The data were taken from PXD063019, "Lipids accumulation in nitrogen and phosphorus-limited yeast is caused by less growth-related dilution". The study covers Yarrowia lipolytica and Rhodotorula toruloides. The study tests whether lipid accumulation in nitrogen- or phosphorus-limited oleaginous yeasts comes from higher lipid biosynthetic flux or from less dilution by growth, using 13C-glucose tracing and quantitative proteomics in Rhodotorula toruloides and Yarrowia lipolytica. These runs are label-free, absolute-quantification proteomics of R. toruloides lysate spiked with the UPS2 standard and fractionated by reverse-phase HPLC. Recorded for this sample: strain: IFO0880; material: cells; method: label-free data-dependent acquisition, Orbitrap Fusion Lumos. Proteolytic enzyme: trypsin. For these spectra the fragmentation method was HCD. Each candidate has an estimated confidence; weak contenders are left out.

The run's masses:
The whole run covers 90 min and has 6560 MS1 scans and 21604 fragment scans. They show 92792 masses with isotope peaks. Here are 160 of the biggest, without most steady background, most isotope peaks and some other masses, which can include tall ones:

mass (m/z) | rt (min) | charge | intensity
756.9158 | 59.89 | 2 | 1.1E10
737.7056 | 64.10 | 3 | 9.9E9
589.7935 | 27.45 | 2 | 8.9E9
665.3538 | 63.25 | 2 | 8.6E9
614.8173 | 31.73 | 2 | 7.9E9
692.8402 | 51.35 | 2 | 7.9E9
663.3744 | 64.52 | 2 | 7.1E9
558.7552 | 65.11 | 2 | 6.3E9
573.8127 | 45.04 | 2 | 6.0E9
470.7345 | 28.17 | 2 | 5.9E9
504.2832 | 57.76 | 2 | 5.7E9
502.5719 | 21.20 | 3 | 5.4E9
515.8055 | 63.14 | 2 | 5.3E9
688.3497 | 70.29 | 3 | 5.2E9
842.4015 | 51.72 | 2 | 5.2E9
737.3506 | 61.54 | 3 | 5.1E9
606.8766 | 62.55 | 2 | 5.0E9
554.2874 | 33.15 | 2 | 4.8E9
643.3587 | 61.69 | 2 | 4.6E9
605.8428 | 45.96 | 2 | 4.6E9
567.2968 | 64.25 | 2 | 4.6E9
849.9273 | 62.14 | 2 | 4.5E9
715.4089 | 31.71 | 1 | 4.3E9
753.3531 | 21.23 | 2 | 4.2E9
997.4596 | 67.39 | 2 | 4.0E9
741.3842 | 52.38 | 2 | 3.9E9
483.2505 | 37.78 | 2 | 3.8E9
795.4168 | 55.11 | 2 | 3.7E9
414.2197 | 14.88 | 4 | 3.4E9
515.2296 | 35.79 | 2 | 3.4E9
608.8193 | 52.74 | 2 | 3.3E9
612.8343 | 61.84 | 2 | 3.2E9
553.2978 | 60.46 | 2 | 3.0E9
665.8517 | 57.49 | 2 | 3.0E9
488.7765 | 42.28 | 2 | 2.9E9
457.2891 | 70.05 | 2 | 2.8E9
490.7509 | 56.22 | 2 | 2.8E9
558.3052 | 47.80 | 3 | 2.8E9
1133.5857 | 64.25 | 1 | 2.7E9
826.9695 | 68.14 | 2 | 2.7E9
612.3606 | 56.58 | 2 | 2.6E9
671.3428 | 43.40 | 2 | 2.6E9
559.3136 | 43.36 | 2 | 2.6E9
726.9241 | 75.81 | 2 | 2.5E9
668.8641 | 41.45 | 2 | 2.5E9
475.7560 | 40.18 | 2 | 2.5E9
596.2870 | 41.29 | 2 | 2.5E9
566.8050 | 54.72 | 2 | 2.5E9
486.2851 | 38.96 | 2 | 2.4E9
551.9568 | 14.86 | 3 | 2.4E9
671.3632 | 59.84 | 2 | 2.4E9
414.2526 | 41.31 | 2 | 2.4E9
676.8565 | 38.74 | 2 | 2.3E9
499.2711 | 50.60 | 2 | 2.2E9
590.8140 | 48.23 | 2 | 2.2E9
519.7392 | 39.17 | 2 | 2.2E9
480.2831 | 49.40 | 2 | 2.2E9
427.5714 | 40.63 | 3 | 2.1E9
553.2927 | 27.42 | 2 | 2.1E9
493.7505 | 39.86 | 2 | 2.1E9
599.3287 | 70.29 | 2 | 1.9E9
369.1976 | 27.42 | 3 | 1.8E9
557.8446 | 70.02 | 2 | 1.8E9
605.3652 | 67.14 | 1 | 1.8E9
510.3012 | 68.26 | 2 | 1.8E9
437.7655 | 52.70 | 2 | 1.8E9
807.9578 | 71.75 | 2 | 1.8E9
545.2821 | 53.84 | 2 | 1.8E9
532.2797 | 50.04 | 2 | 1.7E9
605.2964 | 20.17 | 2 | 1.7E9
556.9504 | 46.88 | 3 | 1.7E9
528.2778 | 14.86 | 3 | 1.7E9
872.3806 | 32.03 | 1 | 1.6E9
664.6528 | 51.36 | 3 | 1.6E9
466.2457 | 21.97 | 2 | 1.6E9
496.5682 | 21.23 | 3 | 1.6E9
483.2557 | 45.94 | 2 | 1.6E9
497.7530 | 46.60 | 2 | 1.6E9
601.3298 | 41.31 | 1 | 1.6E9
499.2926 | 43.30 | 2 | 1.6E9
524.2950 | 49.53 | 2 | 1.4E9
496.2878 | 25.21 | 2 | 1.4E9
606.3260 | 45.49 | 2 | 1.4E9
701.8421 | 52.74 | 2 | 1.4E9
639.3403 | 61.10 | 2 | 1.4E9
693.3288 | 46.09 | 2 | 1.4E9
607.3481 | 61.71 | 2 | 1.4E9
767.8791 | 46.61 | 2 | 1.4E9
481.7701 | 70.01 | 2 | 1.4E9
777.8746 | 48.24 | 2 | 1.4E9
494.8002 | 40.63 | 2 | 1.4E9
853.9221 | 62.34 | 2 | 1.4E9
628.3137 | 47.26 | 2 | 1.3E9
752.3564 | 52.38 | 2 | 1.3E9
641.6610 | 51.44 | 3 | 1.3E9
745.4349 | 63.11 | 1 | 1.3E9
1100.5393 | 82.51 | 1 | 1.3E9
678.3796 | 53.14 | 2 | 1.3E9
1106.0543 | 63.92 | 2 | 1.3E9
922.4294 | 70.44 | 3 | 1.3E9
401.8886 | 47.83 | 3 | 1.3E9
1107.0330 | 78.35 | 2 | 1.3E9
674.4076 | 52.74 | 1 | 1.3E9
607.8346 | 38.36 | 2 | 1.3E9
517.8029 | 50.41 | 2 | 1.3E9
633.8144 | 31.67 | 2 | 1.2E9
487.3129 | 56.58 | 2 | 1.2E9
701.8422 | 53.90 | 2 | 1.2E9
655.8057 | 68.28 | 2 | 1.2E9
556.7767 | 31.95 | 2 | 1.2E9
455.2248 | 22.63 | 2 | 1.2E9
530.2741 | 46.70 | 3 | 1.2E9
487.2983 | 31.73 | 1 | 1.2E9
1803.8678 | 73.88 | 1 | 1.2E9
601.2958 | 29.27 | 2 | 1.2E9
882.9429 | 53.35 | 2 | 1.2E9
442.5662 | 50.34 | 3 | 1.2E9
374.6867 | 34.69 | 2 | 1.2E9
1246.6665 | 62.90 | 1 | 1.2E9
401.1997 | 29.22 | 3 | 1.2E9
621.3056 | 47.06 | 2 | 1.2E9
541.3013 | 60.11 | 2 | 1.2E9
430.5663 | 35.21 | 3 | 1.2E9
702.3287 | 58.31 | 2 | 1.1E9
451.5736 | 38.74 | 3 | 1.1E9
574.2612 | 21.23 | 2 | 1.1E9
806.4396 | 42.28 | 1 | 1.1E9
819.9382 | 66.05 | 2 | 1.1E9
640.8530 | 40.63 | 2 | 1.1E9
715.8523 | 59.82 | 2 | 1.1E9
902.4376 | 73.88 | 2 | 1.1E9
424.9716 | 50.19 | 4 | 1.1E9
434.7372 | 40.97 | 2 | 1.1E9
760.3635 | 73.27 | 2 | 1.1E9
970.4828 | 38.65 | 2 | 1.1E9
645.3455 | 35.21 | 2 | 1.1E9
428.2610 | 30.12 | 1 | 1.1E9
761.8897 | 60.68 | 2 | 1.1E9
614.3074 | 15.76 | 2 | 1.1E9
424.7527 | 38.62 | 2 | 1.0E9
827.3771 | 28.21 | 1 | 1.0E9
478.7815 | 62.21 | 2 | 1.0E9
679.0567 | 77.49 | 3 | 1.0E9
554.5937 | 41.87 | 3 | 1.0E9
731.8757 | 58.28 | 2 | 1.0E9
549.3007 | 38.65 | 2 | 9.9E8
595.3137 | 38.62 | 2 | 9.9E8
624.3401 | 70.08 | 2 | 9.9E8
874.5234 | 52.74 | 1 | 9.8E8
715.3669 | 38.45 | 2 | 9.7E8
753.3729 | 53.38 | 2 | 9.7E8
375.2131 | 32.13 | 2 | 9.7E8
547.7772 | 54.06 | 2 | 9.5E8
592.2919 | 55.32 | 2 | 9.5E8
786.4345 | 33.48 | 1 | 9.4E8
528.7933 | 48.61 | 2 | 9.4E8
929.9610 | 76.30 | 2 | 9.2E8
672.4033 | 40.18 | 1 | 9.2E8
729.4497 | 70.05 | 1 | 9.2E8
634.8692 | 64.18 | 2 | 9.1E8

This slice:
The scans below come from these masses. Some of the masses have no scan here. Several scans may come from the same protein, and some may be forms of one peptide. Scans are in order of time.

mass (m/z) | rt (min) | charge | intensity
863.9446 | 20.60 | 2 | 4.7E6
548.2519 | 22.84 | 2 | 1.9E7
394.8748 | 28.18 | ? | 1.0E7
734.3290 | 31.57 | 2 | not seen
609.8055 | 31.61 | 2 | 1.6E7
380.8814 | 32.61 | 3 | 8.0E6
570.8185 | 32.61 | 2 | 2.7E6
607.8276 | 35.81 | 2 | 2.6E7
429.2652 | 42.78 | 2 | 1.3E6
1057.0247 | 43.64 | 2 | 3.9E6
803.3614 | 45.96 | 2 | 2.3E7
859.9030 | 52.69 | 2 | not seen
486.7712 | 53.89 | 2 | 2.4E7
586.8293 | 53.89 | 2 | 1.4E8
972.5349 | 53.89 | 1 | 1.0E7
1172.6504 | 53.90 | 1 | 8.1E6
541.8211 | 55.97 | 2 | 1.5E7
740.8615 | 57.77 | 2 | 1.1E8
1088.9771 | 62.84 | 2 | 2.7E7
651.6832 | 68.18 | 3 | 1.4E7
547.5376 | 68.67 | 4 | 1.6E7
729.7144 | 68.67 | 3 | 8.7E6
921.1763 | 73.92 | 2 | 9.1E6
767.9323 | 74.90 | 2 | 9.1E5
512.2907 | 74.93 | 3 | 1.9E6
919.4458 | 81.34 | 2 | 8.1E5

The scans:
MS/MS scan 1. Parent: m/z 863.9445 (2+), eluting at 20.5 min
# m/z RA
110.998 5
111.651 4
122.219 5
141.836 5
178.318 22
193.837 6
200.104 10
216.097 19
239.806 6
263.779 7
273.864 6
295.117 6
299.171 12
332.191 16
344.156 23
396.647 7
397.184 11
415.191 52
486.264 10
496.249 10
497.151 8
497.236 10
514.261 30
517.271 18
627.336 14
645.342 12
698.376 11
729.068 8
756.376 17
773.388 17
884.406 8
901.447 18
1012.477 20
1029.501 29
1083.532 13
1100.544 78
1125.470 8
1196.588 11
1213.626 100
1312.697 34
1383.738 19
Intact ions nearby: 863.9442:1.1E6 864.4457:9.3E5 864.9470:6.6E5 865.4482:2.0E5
Matched peaks:
332.191 y3 +GQK
517.271 y5 +GQ
773.388 y7 +QQ
901.447 y8 +Q
1029.501 y9 +Q
1100.544 y10 +A
1213.626 y11 +L
1312.697 y12 +V
1383.738 y13 +A
216.097 b2 +SQ
344.156 b3 +Q
415.191 b4 +A
514.261 b5 +V
627.336 b6 +L
698.376 b7 +A
884.406 y8-NH3
1012.477 y9-NH3
1083.532 y10-NH3
1196.588 y11-NH3
397.184 b4-H2O
496.249 b5-H2O
497.236 b5-NH3
486.264 a5
200.104 int(QA)
299.171 int(QAV)
Candidate: SQQAVLAQQQQGQGQK
Confidence in the match: 0.99

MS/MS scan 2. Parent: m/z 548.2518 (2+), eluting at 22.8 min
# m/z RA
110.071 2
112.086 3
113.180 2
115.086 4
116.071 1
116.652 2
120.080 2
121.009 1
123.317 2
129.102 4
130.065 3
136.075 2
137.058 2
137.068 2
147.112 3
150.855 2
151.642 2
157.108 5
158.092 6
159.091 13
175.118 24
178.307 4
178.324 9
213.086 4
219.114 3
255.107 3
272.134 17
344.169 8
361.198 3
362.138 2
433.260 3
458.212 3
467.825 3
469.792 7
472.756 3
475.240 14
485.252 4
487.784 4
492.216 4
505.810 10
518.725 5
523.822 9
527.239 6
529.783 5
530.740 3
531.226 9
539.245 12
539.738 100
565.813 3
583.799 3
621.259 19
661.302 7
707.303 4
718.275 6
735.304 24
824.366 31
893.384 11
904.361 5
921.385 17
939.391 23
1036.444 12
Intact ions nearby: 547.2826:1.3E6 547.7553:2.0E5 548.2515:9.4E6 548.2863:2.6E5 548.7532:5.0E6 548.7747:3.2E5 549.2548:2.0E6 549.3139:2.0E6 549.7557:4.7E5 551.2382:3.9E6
Matched peaks:
175.118 y1 +R
361.198 y2 +W
475.240 y3 +N
661.302 y5 +GE
824.366 y6 +Y
939.391 y7 +D
272.134 b2 +RD
492.216 b4 +YG
621.259 b5 +E
735.304 b6 +N
921.385 b7 +W
157.108 y1-H2O
158.092 y1-NH3
344.169 y2-NH3
458.212 y3-NH3
255.107 b2-NH3
718.275 b6-NH3
904.361 b7-NH3
707.303 a6
893.384 a7
539.245 precursor-H2O²⁺
539.738 precursor-NH3²⁺
112.086 imm(R-NH3)
136.075 imm(Y)
159.091 imm(W)
Candidate: RDYGENWR
Confidence in the match: 0.99

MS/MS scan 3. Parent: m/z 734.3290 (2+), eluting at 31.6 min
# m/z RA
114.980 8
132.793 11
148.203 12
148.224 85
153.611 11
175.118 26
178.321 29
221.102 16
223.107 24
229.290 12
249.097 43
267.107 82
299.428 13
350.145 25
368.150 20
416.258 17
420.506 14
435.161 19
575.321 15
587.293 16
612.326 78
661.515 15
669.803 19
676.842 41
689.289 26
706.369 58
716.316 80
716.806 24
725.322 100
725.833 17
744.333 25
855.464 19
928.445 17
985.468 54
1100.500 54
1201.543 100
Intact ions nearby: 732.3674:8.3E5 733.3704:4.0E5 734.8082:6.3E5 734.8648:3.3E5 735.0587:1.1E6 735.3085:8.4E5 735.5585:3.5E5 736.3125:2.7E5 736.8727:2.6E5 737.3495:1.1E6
Matched peaks:
175.118 y1 +R
744.333 y5
928.445 y7 +AL
985.468 y8 +G
1100.500 y9 +N[Deamidated]
1201.543 y10 +T
669.803 y11²⁺ +H
267.107 b2 +EH
368.150 b3 +T
249.097 b2-H2O
350.145 b3-H2O
725.322 precursor-H2O²⁺
Candidate: EHTN[Deamidated]GALYENYR
Confidence in the match: 0.99

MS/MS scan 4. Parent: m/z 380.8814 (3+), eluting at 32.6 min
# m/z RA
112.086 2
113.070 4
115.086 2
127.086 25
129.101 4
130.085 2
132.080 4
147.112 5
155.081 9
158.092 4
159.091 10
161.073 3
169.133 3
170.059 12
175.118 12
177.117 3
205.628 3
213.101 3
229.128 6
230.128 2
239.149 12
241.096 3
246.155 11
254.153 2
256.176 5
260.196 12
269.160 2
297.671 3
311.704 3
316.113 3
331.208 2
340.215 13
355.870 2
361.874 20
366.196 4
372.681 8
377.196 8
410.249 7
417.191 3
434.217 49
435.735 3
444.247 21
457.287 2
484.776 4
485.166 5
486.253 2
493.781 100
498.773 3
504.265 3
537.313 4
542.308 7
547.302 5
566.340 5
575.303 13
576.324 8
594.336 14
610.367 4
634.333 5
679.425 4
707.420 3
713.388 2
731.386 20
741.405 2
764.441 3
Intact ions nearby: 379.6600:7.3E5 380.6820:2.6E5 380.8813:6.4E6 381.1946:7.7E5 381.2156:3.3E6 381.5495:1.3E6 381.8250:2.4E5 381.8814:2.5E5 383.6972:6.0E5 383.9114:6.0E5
Matched peaks:
175.118 y1 +R
246.155 y2 +A
377.196 y3 +M
434.217 y4 +G
547.302 y5 +L
634.333 y6 +S
731.386 y7 +P
366.196 y7²⁺
444.247 y8²⁺ +R
493.781 y9²⁺ +V
542.308 y10²⁺ +P
361.874 y10³⁺
155.081 b2 +GP
254.153 b3 +V
410.249 b4 +R
205.628 b4²⁺
594.336 b6 +PS
297.671 b6²⁺
707.420 b7 +L
764.441 b8 +G
158.092 y1-NH3
229.128 y2-NH3
417.191 y4-NH3
435.735 y8-NH3²⁺
484.776 y9-H2O²⁺
576.324 b6-H2O
127.086 a2
566.340 a6
679.425 a7
256.176 int(VR)
537.313 int(PVRPS)
112.086 imm(R-NH3)
Candidate: GPVRPSLGMAR
Confidence in the match: 0.99

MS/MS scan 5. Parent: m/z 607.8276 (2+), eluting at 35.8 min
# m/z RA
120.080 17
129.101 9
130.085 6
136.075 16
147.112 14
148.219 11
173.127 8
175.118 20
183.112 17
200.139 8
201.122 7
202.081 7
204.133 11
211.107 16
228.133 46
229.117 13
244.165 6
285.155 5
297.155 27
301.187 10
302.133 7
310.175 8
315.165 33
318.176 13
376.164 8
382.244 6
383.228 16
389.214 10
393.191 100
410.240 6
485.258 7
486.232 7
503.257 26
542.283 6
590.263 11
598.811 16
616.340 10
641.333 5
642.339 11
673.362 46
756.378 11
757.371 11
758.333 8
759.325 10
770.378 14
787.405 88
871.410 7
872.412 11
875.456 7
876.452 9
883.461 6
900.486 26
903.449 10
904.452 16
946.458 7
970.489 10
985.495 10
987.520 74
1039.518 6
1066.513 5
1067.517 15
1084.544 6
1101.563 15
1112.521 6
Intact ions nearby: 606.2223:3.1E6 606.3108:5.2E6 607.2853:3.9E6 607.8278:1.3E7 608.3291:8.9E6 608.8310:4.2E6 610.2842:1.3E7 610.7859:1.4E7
Matched peaks:
147.112 y1 +K
204.133 y2 +G
318.176 y3 +N
389.214 y4 +A
503.257 y5 +N
616.340 y6 +L
673.362 y7 +G
787.405 y8 +N
900.486 y9 +L
987.520 y10 +S
1101.563 y11 +N
228.133 b2 +LN
315.165 b3 +S
129.101 y1-H2O
130.085 y1-NH3
486.232 y5-NH3
770.378 y8-NH3
883.461 y9-NH3
970.489 y10-NH3
485.258 y10-H2O²⁺
1084.544 y11-NH3
211.107 b2-NH3
297.155 b3-H2O
410.240 b4-H2O
200.139 a2
173.127 int(SL-CO)
183.112 int(SL-H2O)
201.122 int(SL)
202.081 int(NS)
285.155 int(LNG)
Candidate: LNSLNGLNANGK
Confidence in the match: 0.99

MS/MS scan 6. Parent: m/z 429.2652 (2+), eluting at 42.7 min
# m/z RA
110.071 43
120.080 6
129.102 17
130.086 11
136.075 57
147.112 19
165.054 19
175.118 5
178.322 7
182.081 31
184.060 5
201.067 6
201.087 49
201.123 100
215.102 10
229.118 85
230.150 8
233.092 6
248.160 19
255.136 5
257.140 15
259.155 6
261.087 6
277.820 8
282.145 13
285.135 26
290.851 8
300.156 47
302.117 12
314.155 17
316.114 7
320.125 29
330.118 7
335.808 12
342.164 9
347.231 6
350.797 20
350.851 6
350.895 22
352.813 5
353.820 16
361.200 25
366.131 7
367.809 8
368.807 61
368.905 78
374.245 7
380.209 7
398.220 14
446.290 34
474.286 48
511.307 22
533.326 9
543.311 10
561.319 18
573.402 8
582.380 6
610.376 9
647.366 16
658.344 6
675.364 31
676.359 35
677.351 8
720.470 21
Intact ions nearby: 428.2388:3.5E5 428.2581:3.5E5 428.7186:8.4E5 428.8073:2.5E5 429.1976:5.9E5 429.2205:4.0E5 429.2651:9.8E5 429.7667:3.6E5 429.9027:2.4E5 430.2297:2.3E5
Matched peaks:
147.112 y1 +K
248.160 y2 +T
347.231 y3 +V
573.402 y5 +LL
720.470 y6 +F
285.135 b2 +HF
398.220 b3 +L
511.307 b4 +L
610.376 b5 +V
129.102 y1-H2O
130.086 y1-NH3
230.150 y2-H2O
380.209 b3-H2O
257.140 a2
582.380 a5
110.071 imm(H)
120.080 imm(F)
Candidate: HFLLVTK
Confidence in the match: 0.99

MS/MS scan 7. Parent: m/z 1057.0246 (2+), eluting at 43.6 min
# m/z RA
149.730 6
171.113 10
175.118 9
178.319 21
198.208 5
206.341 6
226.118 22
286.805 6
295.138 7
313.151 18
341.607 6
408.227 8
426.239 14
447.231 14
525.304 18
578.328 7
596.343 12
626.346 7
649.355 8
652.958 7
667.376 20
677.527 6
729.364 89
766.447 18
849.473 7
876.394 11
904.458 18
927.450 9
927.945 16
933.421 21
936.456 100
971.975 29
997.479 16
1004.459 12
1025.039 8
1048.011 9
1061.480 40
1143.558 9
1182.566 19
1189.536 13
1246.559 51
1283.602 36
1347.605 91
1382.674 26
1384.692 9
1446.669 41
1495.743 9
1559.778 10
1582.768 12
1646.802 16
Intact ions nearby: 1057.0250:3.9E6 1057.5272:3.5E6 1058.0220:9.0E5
Matched peaks:
175.118 y1 +R
447.231 y5
729.364 y8 +PGQ
876.394 y9 +M[Oxidation]
933.421 y10 +G
1004.459 y11 +A
1061.480 y12 +G
1189.536 y13 +Q
1246.559 y14 +G
1347.605 y15 +T
1446.669 y16 +V
1646.802 y18 +SL
936.456 y20²⁺ +PQ
971.975 y21²⁺ +A
171.113 b2 +AV
667.376 b7
766.447 b8 +V
1384.692 b15
997.479 y12-CH4SO
1182.566 y14-CH4SO
1283.602 y15-CH4SO
1382.674 y16-CH4SO
904.458 y20-CH4SO²⁺
927.450 y20-H2O²⁺
927.945 y20-NH3²⁺
1048.011 precursor-H2O²⁺
226.118 int(PQ)
295.138 int(PQS-H2O)
313.151 int(PQS)
525.304 int(PQSLV)
Candidate: AVAPQSLVTGQGAGM[Oxidation]PGQGSGAR
Confidence in the match: 0.99

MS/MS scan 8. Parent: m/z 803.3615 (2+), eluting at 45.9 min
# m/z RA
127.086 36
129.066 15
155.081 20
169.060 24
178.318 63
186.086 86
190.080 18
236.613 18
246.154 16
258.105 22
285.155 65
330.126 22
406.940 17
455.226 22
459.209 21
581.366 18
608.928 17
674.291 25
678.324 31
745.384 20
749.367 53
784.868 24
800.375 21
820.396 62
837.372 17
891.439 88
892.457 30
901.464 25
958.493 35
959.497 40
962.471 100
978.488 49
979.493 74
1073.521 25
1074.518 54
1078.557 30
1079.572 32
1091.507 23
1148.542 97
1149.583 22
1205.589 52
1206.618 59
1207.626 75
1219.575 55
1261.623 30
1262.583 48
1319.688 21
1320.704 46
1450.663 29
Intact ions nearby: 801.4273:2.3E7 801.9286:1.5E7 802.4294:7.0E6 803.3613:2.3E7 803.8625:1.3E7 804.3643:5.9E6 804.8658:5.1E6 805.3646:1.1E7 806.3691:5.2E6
Matched peaks:
678.324 y6
749.367 y7 +A
820.396 y8 +A
891.439 y9 +A
962.471 y10 +A
1091.507 y11 +E
1148.542 y12 +G
1219.575 y13 +A
129.066 b2 +GA
258.105 b3 +E
1073.521 y11-H2O
285.155 int(AAAA)
Candidate: GAEEAGEAAAASMEGVR
Confidence in the match: 0.99

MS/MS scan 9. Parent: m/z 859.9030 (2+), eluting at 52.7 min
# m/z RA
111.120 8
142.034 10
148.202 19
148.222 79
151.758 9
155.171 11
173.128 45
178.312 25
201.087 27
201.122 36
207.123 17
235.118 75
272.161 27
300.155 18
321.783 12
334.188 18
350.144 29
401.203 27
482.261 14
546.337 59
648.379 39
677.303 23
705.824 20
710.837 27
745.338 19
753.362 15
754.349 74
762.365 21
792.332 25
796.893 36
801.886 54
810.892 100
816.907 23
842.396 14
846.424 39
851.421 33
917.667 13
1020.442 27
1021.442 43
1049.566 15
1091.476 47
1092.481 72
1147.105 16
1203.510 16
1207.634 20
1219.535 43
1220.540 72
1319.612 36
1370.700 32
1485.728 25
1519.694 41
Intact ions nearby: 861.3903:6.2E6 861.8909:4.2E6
Matched peaks:
677.303 y5
792.332 y6 +D
1020.442 y8 +DI
1091.476 y9 +A
1219.535 y10 +Q
201.122 b2 +TV
272.161 b3 +A
401.203 b4 +E
482.261 b5-H2O
173.128 a2
Candidate: TVAEVQADIDQMNER
Confidence in the match: 0.99

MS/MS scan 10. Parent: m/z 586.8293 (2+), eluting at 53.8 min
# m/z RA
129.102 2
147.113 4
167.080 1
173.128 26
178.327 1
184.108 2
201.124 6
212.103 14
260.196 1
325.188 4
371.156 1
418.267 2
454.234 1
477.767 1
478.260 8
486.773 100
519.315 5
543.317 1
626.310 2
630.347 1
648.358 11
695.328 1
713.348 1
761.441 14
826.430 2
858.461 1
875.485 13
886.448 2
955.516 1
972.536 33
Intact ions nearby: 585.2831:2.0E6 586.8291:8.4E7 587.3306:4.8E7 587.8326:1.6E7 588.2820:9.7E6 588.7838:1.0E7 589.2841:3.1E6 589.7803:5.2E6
Matched peaks:
147.113 y1 +K
260.196 y2 +L
418.267 y4 +SA
519.315 y5 +T
648.358 y6 +E
761.441 y7 +I
875.485 y8 +N
972.536 y9 +P
486.773 y9²⁺
543.317 y10²⁺ +L
201.124 b2 +SL
129.102 y1-H2O
630.347 y6-H2O
858.461 y8-NH3
955.516 y9-NH3
477.767 y9-H2O²⁺
478.260 y9-NH3²⁺
173.128 a2
184.108 int(PN-CO)
212.103 int(PN)
325.188 int(LPN)
Candidate: SLPNIETSALK
Confidence in the match: 0.99

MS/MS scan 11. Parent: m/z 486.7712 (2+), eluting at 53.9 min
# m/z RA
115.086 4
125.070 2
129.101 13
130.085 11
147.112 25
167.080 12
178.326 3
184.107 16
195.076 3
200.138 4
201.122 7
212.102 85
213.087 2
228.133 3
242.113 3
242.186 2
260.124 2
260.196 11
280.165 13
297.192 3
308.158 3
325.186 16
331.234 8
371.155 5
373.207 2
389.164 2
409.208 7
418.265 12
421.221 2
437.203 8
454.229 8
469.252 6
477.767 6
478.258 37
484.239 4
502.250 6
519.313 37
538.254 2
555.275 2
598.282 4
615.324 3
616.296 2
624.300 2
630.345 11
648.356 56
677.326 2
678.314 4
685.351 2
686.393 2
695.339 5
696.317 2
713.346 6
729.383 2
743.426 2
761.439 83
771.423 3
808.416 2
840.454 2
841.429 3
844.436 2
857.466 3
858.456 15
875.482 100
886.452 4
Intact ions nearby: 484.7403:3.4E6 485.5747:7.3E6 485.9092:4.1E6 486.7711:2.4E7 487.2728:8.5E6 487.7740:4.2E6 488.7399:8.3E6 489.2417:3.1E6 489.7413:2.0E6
Against scan 10, this peptide measures about 200.12 Da lighter. The two peak together, so the shorter may have broken off the longer in the ion source. Recurring here: that scan's y1, y2, y4, y5, y6, y7 and y8.
Matched peaks:
147.112 y1 +K
260.196 y2 +L
331.234 y3 +A
418.265 y4 +S
519.313 y5 +T
648.356 y6 +E
761.439 y7 +I
875.482 y8 +N
212.102 b2 +PN
325.186 b3 +I
454.229 b4 +E
555.275 b5 +T
713.346 b7 +SA
129.101 y1-H2O
130.085 y1-NH3
242.186 y2-H2O
201.122 y4-NH3²⁺
630.345 y6-H2O
743.426 y7-H2O
857.466 y8-H2O
858.456 y8-NH3
195.076 b2-NH3
308.158 b3-NH3
437.203 b4-NH3
538.254 b5-NH3
624.300 b6-H2O
695.339 b7-H2O
696.317 b7-NH3
808.416 b8-H2O
184.107 a2
297.192 a3
685.351 a7
477.767 precursor-H2O²⁺
478.258 precursor-NH3²⁺
200.138 int(NI-CO)
228.133 int(NI)
242.113 int(TSA-H2O)
260.124 int(TSA)
373.207 int(TSAL)
389.164 int(ETSA)
Candidate: PNIETSALK
Confidence in the match: 0.99

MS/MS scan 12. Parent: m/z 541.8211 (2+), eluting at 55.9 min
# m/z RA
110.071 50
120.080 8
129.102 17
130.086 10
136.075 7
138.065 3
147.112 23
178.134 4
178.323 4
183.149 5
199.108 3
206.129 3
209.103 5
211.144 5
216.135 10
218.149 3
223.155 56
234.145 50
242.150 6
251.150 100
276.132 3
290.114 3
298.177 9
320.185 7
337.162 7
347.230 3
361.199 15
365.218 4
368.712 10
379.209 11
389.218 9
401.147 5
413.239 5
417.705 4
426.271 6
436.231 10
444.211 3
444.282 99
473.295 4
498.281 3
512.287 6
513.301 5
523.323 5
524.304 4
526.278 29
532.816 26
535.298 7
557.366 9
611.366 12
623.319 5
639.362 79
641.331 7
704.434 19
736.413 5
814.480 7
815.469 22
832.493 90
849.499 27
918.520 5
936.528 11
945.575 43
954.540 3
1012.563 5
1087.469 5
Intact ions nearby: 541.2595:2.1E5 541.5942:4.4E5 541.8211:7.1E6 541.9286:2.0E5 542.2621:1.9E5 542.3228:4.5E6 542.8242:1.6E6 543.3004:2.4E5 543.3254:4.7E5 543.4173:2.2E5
Matched peaks:
147.112 y1 +K
234.145 y2 +S
347.230 y3 +L
444.282 y4 +P
557.366 y5 +I
704.434 y6 +F
832.493 y7 +Q
945.575 y8 +L
473.295 y8²⁺
251.150 b2 +HL
379.209 b3 +Q
526.278 b4 +F
639.362 b5 +I
320.185 b5²⁺
736.413 b6 +P
368.712 b6²⁺
849.499 b7 +L
936.528 b8 +S
129.102 y1-H2O
130.086 y1-NH3
216.135 y2-H2O
426.271 y4-H2O
814.480 y7-H2O
815.469 y7-NH3
361.199 b3-H2O
918.520 b8-H2O
223.155 a2
498.281 a4
611.366 a5
532.816 precursor-H2O²⁺
183.149 int(IP-CO)
211.144 int(IP)
242.150 int(LQ)
276.132 int(QF)
298.177 int(PLS)
389.218 int(LQF)
110.071 imm(H)
120.080 imm(F)
Candidate: HLQFIPLSK
Confidence in the match: 0.99

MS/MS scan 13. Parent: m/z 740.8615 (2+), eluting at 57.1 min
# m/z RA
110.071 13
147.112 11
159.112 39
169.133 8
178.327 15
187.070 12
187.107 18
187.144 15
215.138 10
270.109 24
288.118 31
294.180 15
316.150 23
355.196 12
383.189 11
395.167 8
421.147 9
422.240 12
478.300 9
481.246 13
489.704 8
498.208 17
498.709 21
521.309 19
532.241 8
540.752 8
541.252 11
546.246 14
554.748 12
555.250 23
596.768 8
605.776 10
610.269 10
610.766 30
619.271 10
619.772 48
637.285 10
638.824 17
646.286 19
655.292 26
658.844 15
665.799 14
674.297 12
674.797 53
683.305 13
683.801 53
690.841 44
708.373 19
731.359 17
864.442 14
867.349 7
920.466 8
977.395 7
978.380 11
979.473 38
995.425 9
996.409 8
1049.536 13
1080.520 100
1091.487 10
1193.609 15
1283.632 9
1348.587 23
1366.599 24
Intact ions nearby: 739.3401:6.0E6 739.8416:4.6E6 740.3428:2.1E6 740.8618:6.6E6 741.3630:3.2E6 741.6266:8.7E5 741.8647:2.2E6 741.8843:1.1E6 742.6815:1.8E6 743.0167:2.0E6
Matched peaks:
147.112 y1 +K
294.180 y2 +F
422.240 y3 +Q
521.309 y4 +V
864.442 y7 +DEV
979.473 y8 +D
1080.520 y9 +T
1193.609 y10 +L
187.070 b2 +AD
288.118 b3 +T
532.241 y9-NH3²⁺
638.824 y11-H2O²⁺
270.109 b3-H2O
383.189 b4-H2O
Candidate: ADTLTDDEVVQFK
Confidence in the match: 0.99

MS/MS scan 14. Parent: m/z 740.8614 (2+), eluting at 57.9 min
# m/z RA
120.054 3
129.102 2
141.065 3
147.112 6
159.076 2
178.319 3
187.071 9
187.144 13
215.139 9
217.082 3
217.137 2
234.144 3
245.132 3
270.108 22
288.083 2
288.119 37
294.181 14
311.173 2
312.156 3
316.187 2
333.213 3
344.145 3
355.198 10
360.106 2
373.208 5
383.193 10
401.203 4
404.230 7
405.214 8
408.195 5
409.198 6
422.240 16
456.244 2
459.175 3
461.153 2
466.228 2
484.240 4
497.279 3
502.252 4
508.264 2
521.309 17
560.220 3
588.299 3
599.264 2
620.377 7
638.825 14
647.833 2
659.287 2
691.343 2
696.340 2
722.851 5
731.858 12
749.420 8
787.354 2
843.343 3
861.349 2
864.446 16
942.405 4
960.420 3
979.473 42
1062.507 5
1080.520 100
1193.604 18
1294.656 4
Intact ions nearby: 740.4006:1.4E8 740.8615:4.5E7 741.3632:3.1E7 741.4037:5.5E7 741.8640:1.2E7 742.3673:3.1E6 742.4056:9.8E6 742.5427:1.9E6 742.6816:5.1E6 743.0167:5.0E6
Same precursor as scan 13. Shared peaks include that scan's y1, y2, y3, y4, y7, y8, y9 and y10.
Matched peaks:
147.112 y1 +K
294.181 y2 +F
422.240 y3 +Q
521.309 y4 +V
620.377 y5 +V
749.420 y6 +E
864.446 y7 +D
979.473 y8 +D
1080.520 y9 +T
1193.604 y10 +L
1294.656 y11 +T
647.833 y11²⁺
187.071 b2 +AD
288.119 b3 +T
401.203 b4 +L
502.252 b5 +T
861.349 b8 +DDE
960.420 b9 +V
129.102 y1-H2O
404.230 y3-H2O
405.214 y3-NH3
1062.507 y9-H2O
588.299 y10-H2O²⁺
638.825 y11-H2O²⁺
696.340 y12-H2O²⁺
270.108 b3-H2O
383.193 b4-H2O
484.240 b5-H2O
599.264 b6-H2O
843.343 b8-H2O
942.405 b9-H2O
159.076 a2
373.208 a4
731.858 precursor-H2O²⁺
187.144 int(TL-CO)
215.139 int(TL)
217.082 int(DT)
316.187 int(TLT)
344.145 int(DEV)
360.106 int(DDE)
456.244 int(EVVQ)
459.175 int(DDEV)
461.153 int(TDDE)
Candidate: ADTLTDDEVVQFK
Confidence in the match: 0.99

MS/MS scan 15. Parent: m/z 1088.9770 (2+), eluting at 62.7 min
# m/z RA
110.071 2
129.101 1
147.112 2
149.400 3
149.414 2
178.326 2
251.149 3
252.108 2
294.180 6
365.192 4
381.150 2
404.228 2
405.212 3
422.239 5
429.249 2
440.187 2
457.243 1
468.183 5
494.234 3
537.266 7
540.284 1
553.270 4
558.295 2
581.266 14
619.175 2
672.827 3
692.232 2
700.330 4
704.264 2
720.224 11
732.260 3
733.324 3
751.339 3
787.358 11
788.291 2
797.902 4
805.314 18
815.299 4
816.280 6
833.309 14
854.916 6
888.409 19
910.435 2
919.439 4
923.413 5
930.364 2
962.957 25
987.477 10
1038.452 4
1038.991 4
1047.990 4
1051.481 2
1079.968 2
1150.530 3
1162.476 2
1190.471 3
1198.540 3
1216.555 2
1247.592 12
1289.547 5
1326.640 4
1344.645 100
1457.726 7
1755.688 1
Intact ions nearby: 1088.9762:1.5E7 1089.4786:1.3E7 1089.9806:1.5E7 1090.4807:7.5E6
Matched peaks:
147.112 y1 +K
294.180 y2 +F
422.239 y3 +Q
537.266 y4 +D
700.330 y5 +Y
787.358 y6 +S
888.409 y7 +T
987.477 y8 +V
1150.530 y9 +Y
1247.592 y10 +P
1344.645 y11 +P
672.827 y11²⁺
1457.726 y12 +L
797.902 y13²⁺ +H
854.916 y14²⁺ +N
919.439 y15²⁺ +E
962.957 y16²⁺ +S
1038.452 y17²⁺ +C[Trioxidation]
720.224 b6
833.309 b7 +L
930.364 b8 +P
1190.471 b10 +PY
1289.547 b11 +V
129.101 y1-H2O
404.228 y3-H2O
405.212 y3-NH3
1326.640 y11-H2O
910.435 y15-H2O²⁺
815.299 b7-H2O
816.280 b7-NH3
692.232 a6
805.314 a7
1162.476 a10
1079.968 precursor-H2O²⁺
251.149 int(HL)
252.108 int(NH)
365.192 int(NHL)
381.150 int(ENH)
457.243 int(PPYV)
468.183 int(SENH)
494.234 int(ENHL)
558.295 int(PPYVT)
110.071 imm(H)
Candidate: TC[Trioxidation]SENHLPPYVTSYDQFK
Confidence in the match: 0.90

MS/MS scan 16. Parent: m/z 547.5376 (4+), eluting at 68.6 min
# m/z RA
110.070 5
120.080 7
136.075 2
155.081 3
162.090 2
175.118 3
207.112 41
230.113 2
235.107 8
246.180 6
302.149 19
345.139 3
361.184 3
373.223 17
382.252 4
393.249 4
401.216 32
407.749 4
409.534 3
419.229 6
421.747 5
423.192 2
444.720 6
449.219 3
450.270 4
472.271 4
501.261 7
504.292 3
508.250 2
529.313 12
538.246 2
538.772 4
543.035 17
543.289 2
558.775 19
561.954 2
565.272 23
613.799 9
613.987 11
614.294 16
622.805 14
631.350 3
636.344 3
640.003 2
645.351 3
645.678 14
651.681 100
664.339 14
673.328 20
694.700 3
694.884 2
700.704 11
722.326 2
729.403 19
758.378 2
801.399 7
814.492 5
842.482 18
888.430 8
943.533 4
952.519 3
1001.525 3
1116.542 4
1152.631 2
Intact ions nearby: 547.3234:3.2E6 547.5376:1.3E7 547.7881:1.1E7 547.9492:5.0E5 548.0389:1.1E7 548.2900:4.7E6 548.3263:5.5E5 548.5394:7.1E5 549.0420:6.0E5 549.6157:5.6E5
Matched peaks:
175.118 y1 +R
361.184 y3 +GE
508.250 y4 +F
565.272 y5 +G
664.339 y6 +V
801.399 y7 +H
888.430 y8 +S
444.720 y8²⁺
501.261 y9²⁺ +L
1116.542 y10 +D
558.775 y10²⁺
622.805 y11²⁺ +Q
673.328 y12²⁺ +T
449.219 y12³⁺
758.378 y14²⁺ +GL
561.954 y16³⁺ +PA
613.987 y17³⁺ +R
651.681 y18³⁺ +L
700.704 y19³⁺ +F
235.107 b2 +SF
504.292 b4 +LR
729.403 b7 +PAG
842.482 b8 +L
421.747 b8²⁺
943.533 b9 +T
472.271 b9²⁺
613.799 y11-H2O²⁺
614.294 y11-NH3²⁺
207.112 a2
814.492 a8
543.035 precursor-H2O⁴⁺
230.113 int(TQ)
345.139 int(TQD)
110.070 imm(H)
120.080 imm(F)
543.289 precursor-H2O⁴⁺ iso1
Candidate: SFLRPAGLTQDLSHVGFGER
Confidence in the match: 0.99

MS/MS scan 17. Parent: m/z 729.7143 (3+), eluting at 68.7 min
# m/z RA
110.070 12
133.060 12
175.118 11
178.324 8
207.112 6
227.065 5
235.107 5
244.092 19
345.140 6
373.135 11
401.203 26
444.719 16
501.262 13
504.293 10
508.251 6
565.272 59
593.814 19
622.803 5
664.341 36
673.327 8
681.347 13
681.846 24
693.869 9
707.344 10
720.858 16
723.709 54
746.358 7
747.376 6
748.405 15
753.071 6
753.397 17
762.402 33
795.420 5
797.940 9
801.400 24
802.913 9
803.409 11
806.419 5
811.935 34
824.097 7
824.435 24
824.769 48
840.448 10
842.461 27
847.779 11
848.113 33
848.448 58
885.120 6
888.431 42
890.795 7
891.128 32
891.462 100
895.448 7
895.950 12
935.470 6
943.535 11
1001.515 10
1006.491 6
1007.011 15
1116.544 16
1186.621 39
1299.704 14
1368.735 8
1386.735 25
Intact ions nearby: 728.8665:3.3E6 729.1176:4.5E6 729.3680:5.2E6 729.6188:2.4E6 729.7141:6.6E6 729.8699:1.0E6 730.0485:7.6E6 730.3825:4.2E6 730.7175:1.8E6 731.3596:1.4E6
Same neutral mass as scan 16, in a different charge state and at about the same time. Shared peaks include scan 16's y6, y7, y8, y8²⁺, y9²⁺, y10, y11²⁺ and y12²⁺.
Matched peaks:
175.118 y1 +R
508.251 y4 +FGE
565.272 y5 +G
664.341 y6 +V
801.400 y7 +H
401.203 y7²⁺
888.431 y8 +S
444.719 y8²⁺
1001.515 y9 +L
501.262 y9²⁺
1116.544 y10 +D
622.803 y11²⁺ +Q
673.327 y12²⁺ +T
235.107 b2 +SF
504.293 b4 +LR
943.535 b9
1186.621 b11 +QD
593.814 b11²⁺
1299.704 b12 +L
1386.735 b13 +S
693.869 b13²⁺
762.402 b14²⁺ +H
811.935 b15²⁺ +V
840.448 b16²⁺ +G
1007.011 b19²⁺ +FGE
720.858 y13-H2O²⁺
1368.735 b13-H2O
753.397 b14-H2O²⁺
207.112 a2
723.709 precursor-H2O³⁺
244.092 int(QD)
345.140 int(TQD)
110.070 imm(H)
Candidate: SFLRPAGLTQDLSHVGFGER
Confidence in the match: 0.99

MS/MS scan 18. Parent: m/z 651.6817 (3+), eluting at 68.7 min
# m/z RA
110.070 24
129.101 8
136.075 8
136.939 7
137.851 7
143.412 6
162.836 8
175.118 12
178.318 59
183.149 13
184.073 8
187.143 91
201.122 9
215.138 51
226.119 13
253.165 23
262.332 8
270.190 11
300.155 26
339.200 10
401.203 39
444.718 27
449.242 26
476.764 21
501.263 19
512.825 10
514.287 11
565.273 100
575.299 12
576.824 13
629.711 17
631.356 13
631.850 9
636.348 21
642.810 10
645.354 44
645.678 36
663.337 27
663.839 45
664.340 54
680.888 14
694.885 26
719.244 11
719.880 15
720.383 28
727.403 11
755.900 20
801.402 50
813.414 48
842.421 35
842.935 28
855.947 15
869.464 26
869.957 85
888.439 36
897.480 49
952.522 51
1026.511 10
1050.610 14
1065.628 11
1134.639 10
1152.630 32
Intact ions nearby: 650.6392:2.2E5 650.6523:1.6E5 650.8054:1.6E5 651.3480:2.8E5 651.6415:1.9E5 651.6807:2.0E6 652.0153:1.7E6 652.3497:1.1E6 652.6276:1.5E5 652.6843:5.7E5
Relative to scan 17, this peptide measures about 234.10 Da lighter. Recurring here: that scan's y1, y5, y6, y7, y7²⁺, y8, y8²⁺ and y9²⁺. Moved by the same mass, divided by the ion's charge: scan 17's b4 to 270.190 (b2 here), b11 to 952.522 (b9 here), b11²⁺ to 476.764 (b9²⁺ here), b13 to 1152.630 (b11 here), b13²⁺ to 576.824 (b11²⁺ here).
Matched peaks:
175.118 y1 +R
565.273 y5
664.340 y6 +V
801.402 y7 +H
401.203 y7²⁺
888.439 y8 +S
444.718 y8²⁺
501.263 y9²⁺ +L
842.421 y16²⁺
270.190 b2 +LR
952.522 b9
476.764 b9²⁺
1152.630 b11 +LS
576.824 b11²⁺
645.354 b12²⁺ +H
694.885 b13²⁺ +V
253.165 b2-NH3
1134.639 b11-H2O
636.348 b12-H2O²⁺
645.678 precursor-H2O³⁺
187.143 int(LT-CO)
201.122 int(LS)
215.138 int(LT)
226.119 int(PAG)
339.200 int(PAGL)
110.070 imm(H)
Candidate: LRPAGLTQDLSHVGFGER
Confidence in the match: 0.90

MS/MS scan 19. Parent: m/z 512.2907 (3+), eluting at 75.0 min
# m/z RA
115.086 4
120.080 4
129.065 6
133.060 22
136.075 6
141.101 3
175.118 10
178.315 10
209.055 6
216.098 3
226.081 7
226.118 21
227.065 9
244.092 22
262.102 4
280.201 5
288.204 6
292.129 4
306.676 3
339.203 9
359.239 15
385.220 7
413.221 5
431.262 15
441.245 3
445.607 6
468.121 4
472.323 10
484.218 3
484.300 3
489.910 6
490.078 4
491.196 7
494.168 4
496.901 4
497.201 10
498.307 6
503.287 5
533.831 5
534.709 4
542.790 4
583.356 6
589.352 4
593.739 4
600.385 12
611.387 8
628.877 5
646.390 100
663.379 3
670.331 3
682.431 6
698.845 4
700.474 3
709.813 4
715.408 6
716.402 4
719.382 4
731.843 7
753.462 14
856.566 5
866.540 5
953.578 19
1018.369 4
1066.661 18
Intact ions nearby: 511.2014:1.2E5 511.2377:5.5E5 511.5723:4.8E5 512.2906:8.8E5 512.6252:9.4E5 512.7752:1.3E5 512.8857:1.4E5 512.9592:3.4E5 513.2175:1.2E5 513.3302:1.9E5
Matched peaks:
385.220 y3 +THK
498.307 y4 +I
611.387 y5 +L
682.431 y6 +A
753.462 y7 +A
866.540 y8 +L
953.578 y9 +S
1066.661 y10 +I
533.831 y10²⁺
646.390 y12²⁺ +PQ
431.262 y12³⁺
244.092 b2 +DQ
589.352 y11-NH3²⁺
226.081 b2-H2O
227.065 b2-NH3
216.098 a2
226.118 int(QP)
339.203 int(PQI)
Candidate: DQPQISLAALITHK
Confidence in the match: 0.99

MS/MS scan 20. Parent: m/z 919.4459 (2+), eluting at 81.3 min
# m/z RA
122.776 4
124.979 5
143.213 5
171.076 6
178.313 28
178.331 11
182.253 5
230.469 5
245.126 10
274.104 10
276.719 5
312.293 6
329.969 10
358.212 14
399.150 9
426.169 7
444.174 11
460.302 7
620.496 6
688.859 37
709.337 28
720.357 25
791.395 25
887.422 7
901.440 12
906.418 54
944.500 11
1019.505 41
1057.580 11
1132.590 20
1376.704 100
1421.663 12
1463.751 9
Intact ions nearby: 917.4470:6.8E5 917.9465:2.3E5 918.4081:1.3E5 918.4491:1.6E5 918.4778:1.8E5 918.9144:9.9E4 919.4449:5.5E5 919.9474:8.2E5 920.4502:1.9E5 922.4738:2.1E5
Matched peaks:
720.357 y6
791.395 y7 +A
906.418 y8 +D
1019.505 y9 +L
1132.590 y10 +L
1376.704 y12 +PF
688.859 y12²⁺
1463.751 y13 +S
274.104 b3 +ADS
444.174 b5-H2O
358.212 int(PFL)
Candidate: ADSTSPFLLDAPEEAFK
Confidence in the match: 0.99

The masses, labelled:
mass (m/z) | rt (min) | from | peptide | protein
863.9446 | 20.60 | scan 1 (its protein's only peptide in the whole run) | SQQAVLAQQQQGQGQK | Nup53/35/40-type RNA recognition motif-domain containing protein (A0A2T0AF68) (rests on one peptide)
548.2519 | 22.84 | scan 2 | RDYGENWR | BY PROTMAP: gi|647401368|emb|CDR47556.1| RHTO0S14e05204g1_1 [Rhodosporidium toruloides] (A0A0K3C9Y5)
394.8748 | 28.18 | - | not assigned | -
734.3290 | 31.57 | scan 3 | EHTN[Deamidated]GALYENYR | BY PROTMAP: gi|472586028|gb|EMS23570.1| septin AspB [Rhodosporidium toruloides NP11] gi|647395569|emb|CDR37087.1| RHTO0S02e10594g1_1 [Rhodosporidium toruloides] (A0A0K3CAT7)
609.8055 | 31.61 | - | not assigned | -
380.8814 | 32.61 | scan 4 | GPVRPSLGMAR | BY PROTMAP: gi|647401368|emb|CDR47556.1| RHTO0S14e05204g1_1 [Rhodosporidium toruloides] (A0A0K3C9Y5)
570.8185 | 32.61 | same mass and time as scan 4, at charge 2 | GPVRPSLGMAR | BY PROTMAP: gi|647401368|emb|CDR47556.1| RHTO0S14e05204g1_1 [Rhodosporidium toruloides] (A0A0K3C9Y5)
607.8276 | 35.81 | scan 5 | LNSLNGLNANGK | BY PROTMAP: gi|647401368|emb|CDR47556.1| RHTO0S14e05204g1_1 [Rhodosporidium toruloides] (A0A0K3C9Y5)
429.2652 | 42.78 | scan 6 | HFLLVTK | BY PROTMAP: gi|472582942|gb|EMS20604.1| Apa2p [Rhodosporidium toruloides NP11] gi|647396725|emb|CDR39191.1| RHTO0S04e02652g1_1 [Rhodosporidium toruloides] (A0A0K3CJB5)
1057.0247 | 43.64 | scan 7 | AVAPQSLVTGQGAGM[Oxidation]PGQGSGAR | Transcription factor iws1 (A0A0K3CD64)
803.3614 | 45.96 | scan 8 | GAEEAGEAAAASMEGVR | a variant or close relative of RHTO0S11e00738g2_1 (A0A061B6F5)
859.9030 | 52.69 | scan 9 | TVAEVQADIDQMNER | BY PROTMAP: gi|647401368|emb|CDR47556.1| RHTO0S14e05204g1_1 [Rhodosporidium toruloides] (A0A0K3C9Y5)
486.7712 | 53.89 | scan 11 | PNIETSALK | Transcription factor iws1 (A0A0K3CD64)
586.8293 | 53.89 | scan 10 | SLPNIETSALK | Transcription factor iws1 (A0A0K3CD64)
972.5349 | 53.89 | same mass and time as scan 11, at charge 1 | PNIETSALK | Transcription factor iws1 (A0A0K3CD64)
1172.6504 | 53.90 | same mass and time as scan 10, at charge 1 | SLPNIETSALK | Transcription factor iws1 (A0A0K3CD64)
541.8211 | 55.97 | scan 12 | HLQFIPLSK | a variant or close relative of BY PROTMAP: gi|472582942|gb|EMS20604.1| Apa2p [Rhodosporidium toruloides NP11] gi|647396725|emb|CDR39191.1| RHTO0S04e02652g1_1 [Rhodosporidium toruloides] (A0A0K3CJB5)
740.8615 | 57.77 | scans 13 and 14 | ADTLTDDEVVQFK | BY PROTMAP: gi|472586028|gb|EMS23570.1| septin AspB [Rhodosporidium toruloides NP11] gi|647395569|emb|CDR37087.1| RHTO0S02e10594g1_1 [Rhodosporidium toruloides] (A0A0K3CAT7)
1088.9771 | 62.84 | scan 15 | TC[Trioxidation]SENHLPPYVTSYDQFK | Putative peroxiredoxin (A0A511KC12)
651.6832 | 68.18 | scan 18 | LRPAGLTQDLSHVGFGER | Putative peroxiredoxin (A0A511KC12)
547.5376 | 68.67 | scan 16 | SFLRPAGLTQDLSHVGFGER | Putative peroxiredoxin (A0A511KC12)
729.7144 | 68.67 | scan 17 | SFLRPAGLTQDLSHVGFGER | Putative peroxiredoxin (A0A511KC12)
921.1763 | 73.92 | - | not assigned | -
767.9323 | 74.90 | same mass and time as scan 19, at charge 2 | DQPQISLAALITHK | RHTO0S11e00738g2_1 (A0A061B6F5)
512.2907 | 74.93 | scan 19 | DQPQISLAALITHK | RHTO0S11e00738g2_1 (A0A061B6F5)
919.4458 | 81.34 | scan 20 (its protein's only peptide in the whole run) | ADSTSPFLLDAPEEAFK | Uncharacterized protein (A0A0K3CLQ8) (rests on one peptide)

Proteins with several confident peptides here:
- Scans 2, 4, 5 and 9: 4 peptides of BY PROTMAP: gi|647401368|emb|CDR47556.1| RHTO0S14e05204g1_1 [Rhodosporidium toruloides] (FGENESH: predicted gene_2.713, A0A0K3C9Y5). These scans cover residues 626-637, 720-730, 738-752 and 755-762 of its 767 residues.
- Scans 3, 13 and 14: 2 peptides of BY PROTMAP: gi|472586028|gb|EMS23570.1| septin AspB [Rhodosporidium toruloides NP11] gi|647395569|emb|CDR37087.1| RHTO0S02e10594g1_1 [Rhodosporidium toruloides] (FGENESH: predicted gene_1.117, A0A0K3CAT7). These scans cover residues 194-206 and 300-311 of its 422 residues.
- Scans 6 and 12: 2 peptides of BY PROTMAP: gi|472582942|gb|EMS20604.1| Apa2p [Rhodosporidium toruloides NP11] gi|647396725|emb|CDR39191.1| RHTO0S04e02652g1_1 [Rhodosporidium toruloides] (FGENESH: predicted gene_9.250, A0A0K3CJB5) or of its close relatives.
- Scans 7, 10 and 11: 3 peptides of Transcription factor iws1 (FGENESH: predicted gene_4.159, A0A0K3CD64). These scans cover residues 252-262 and 347-369 of its 666 residues.
- Scans 8 and 19: 2 peptides of RHTO0S11e00738g2_1 (RHTO0S_11e00738g, A0A061B6F5) or of its close relatives.
- Scans 15, 16, 17 and 18: 3 peptides of Putative peroxiredoxin (Rt10032_c04g1930, A0A511KC12). These scans cover residues 420-437 and 477-496 of its 532 residues.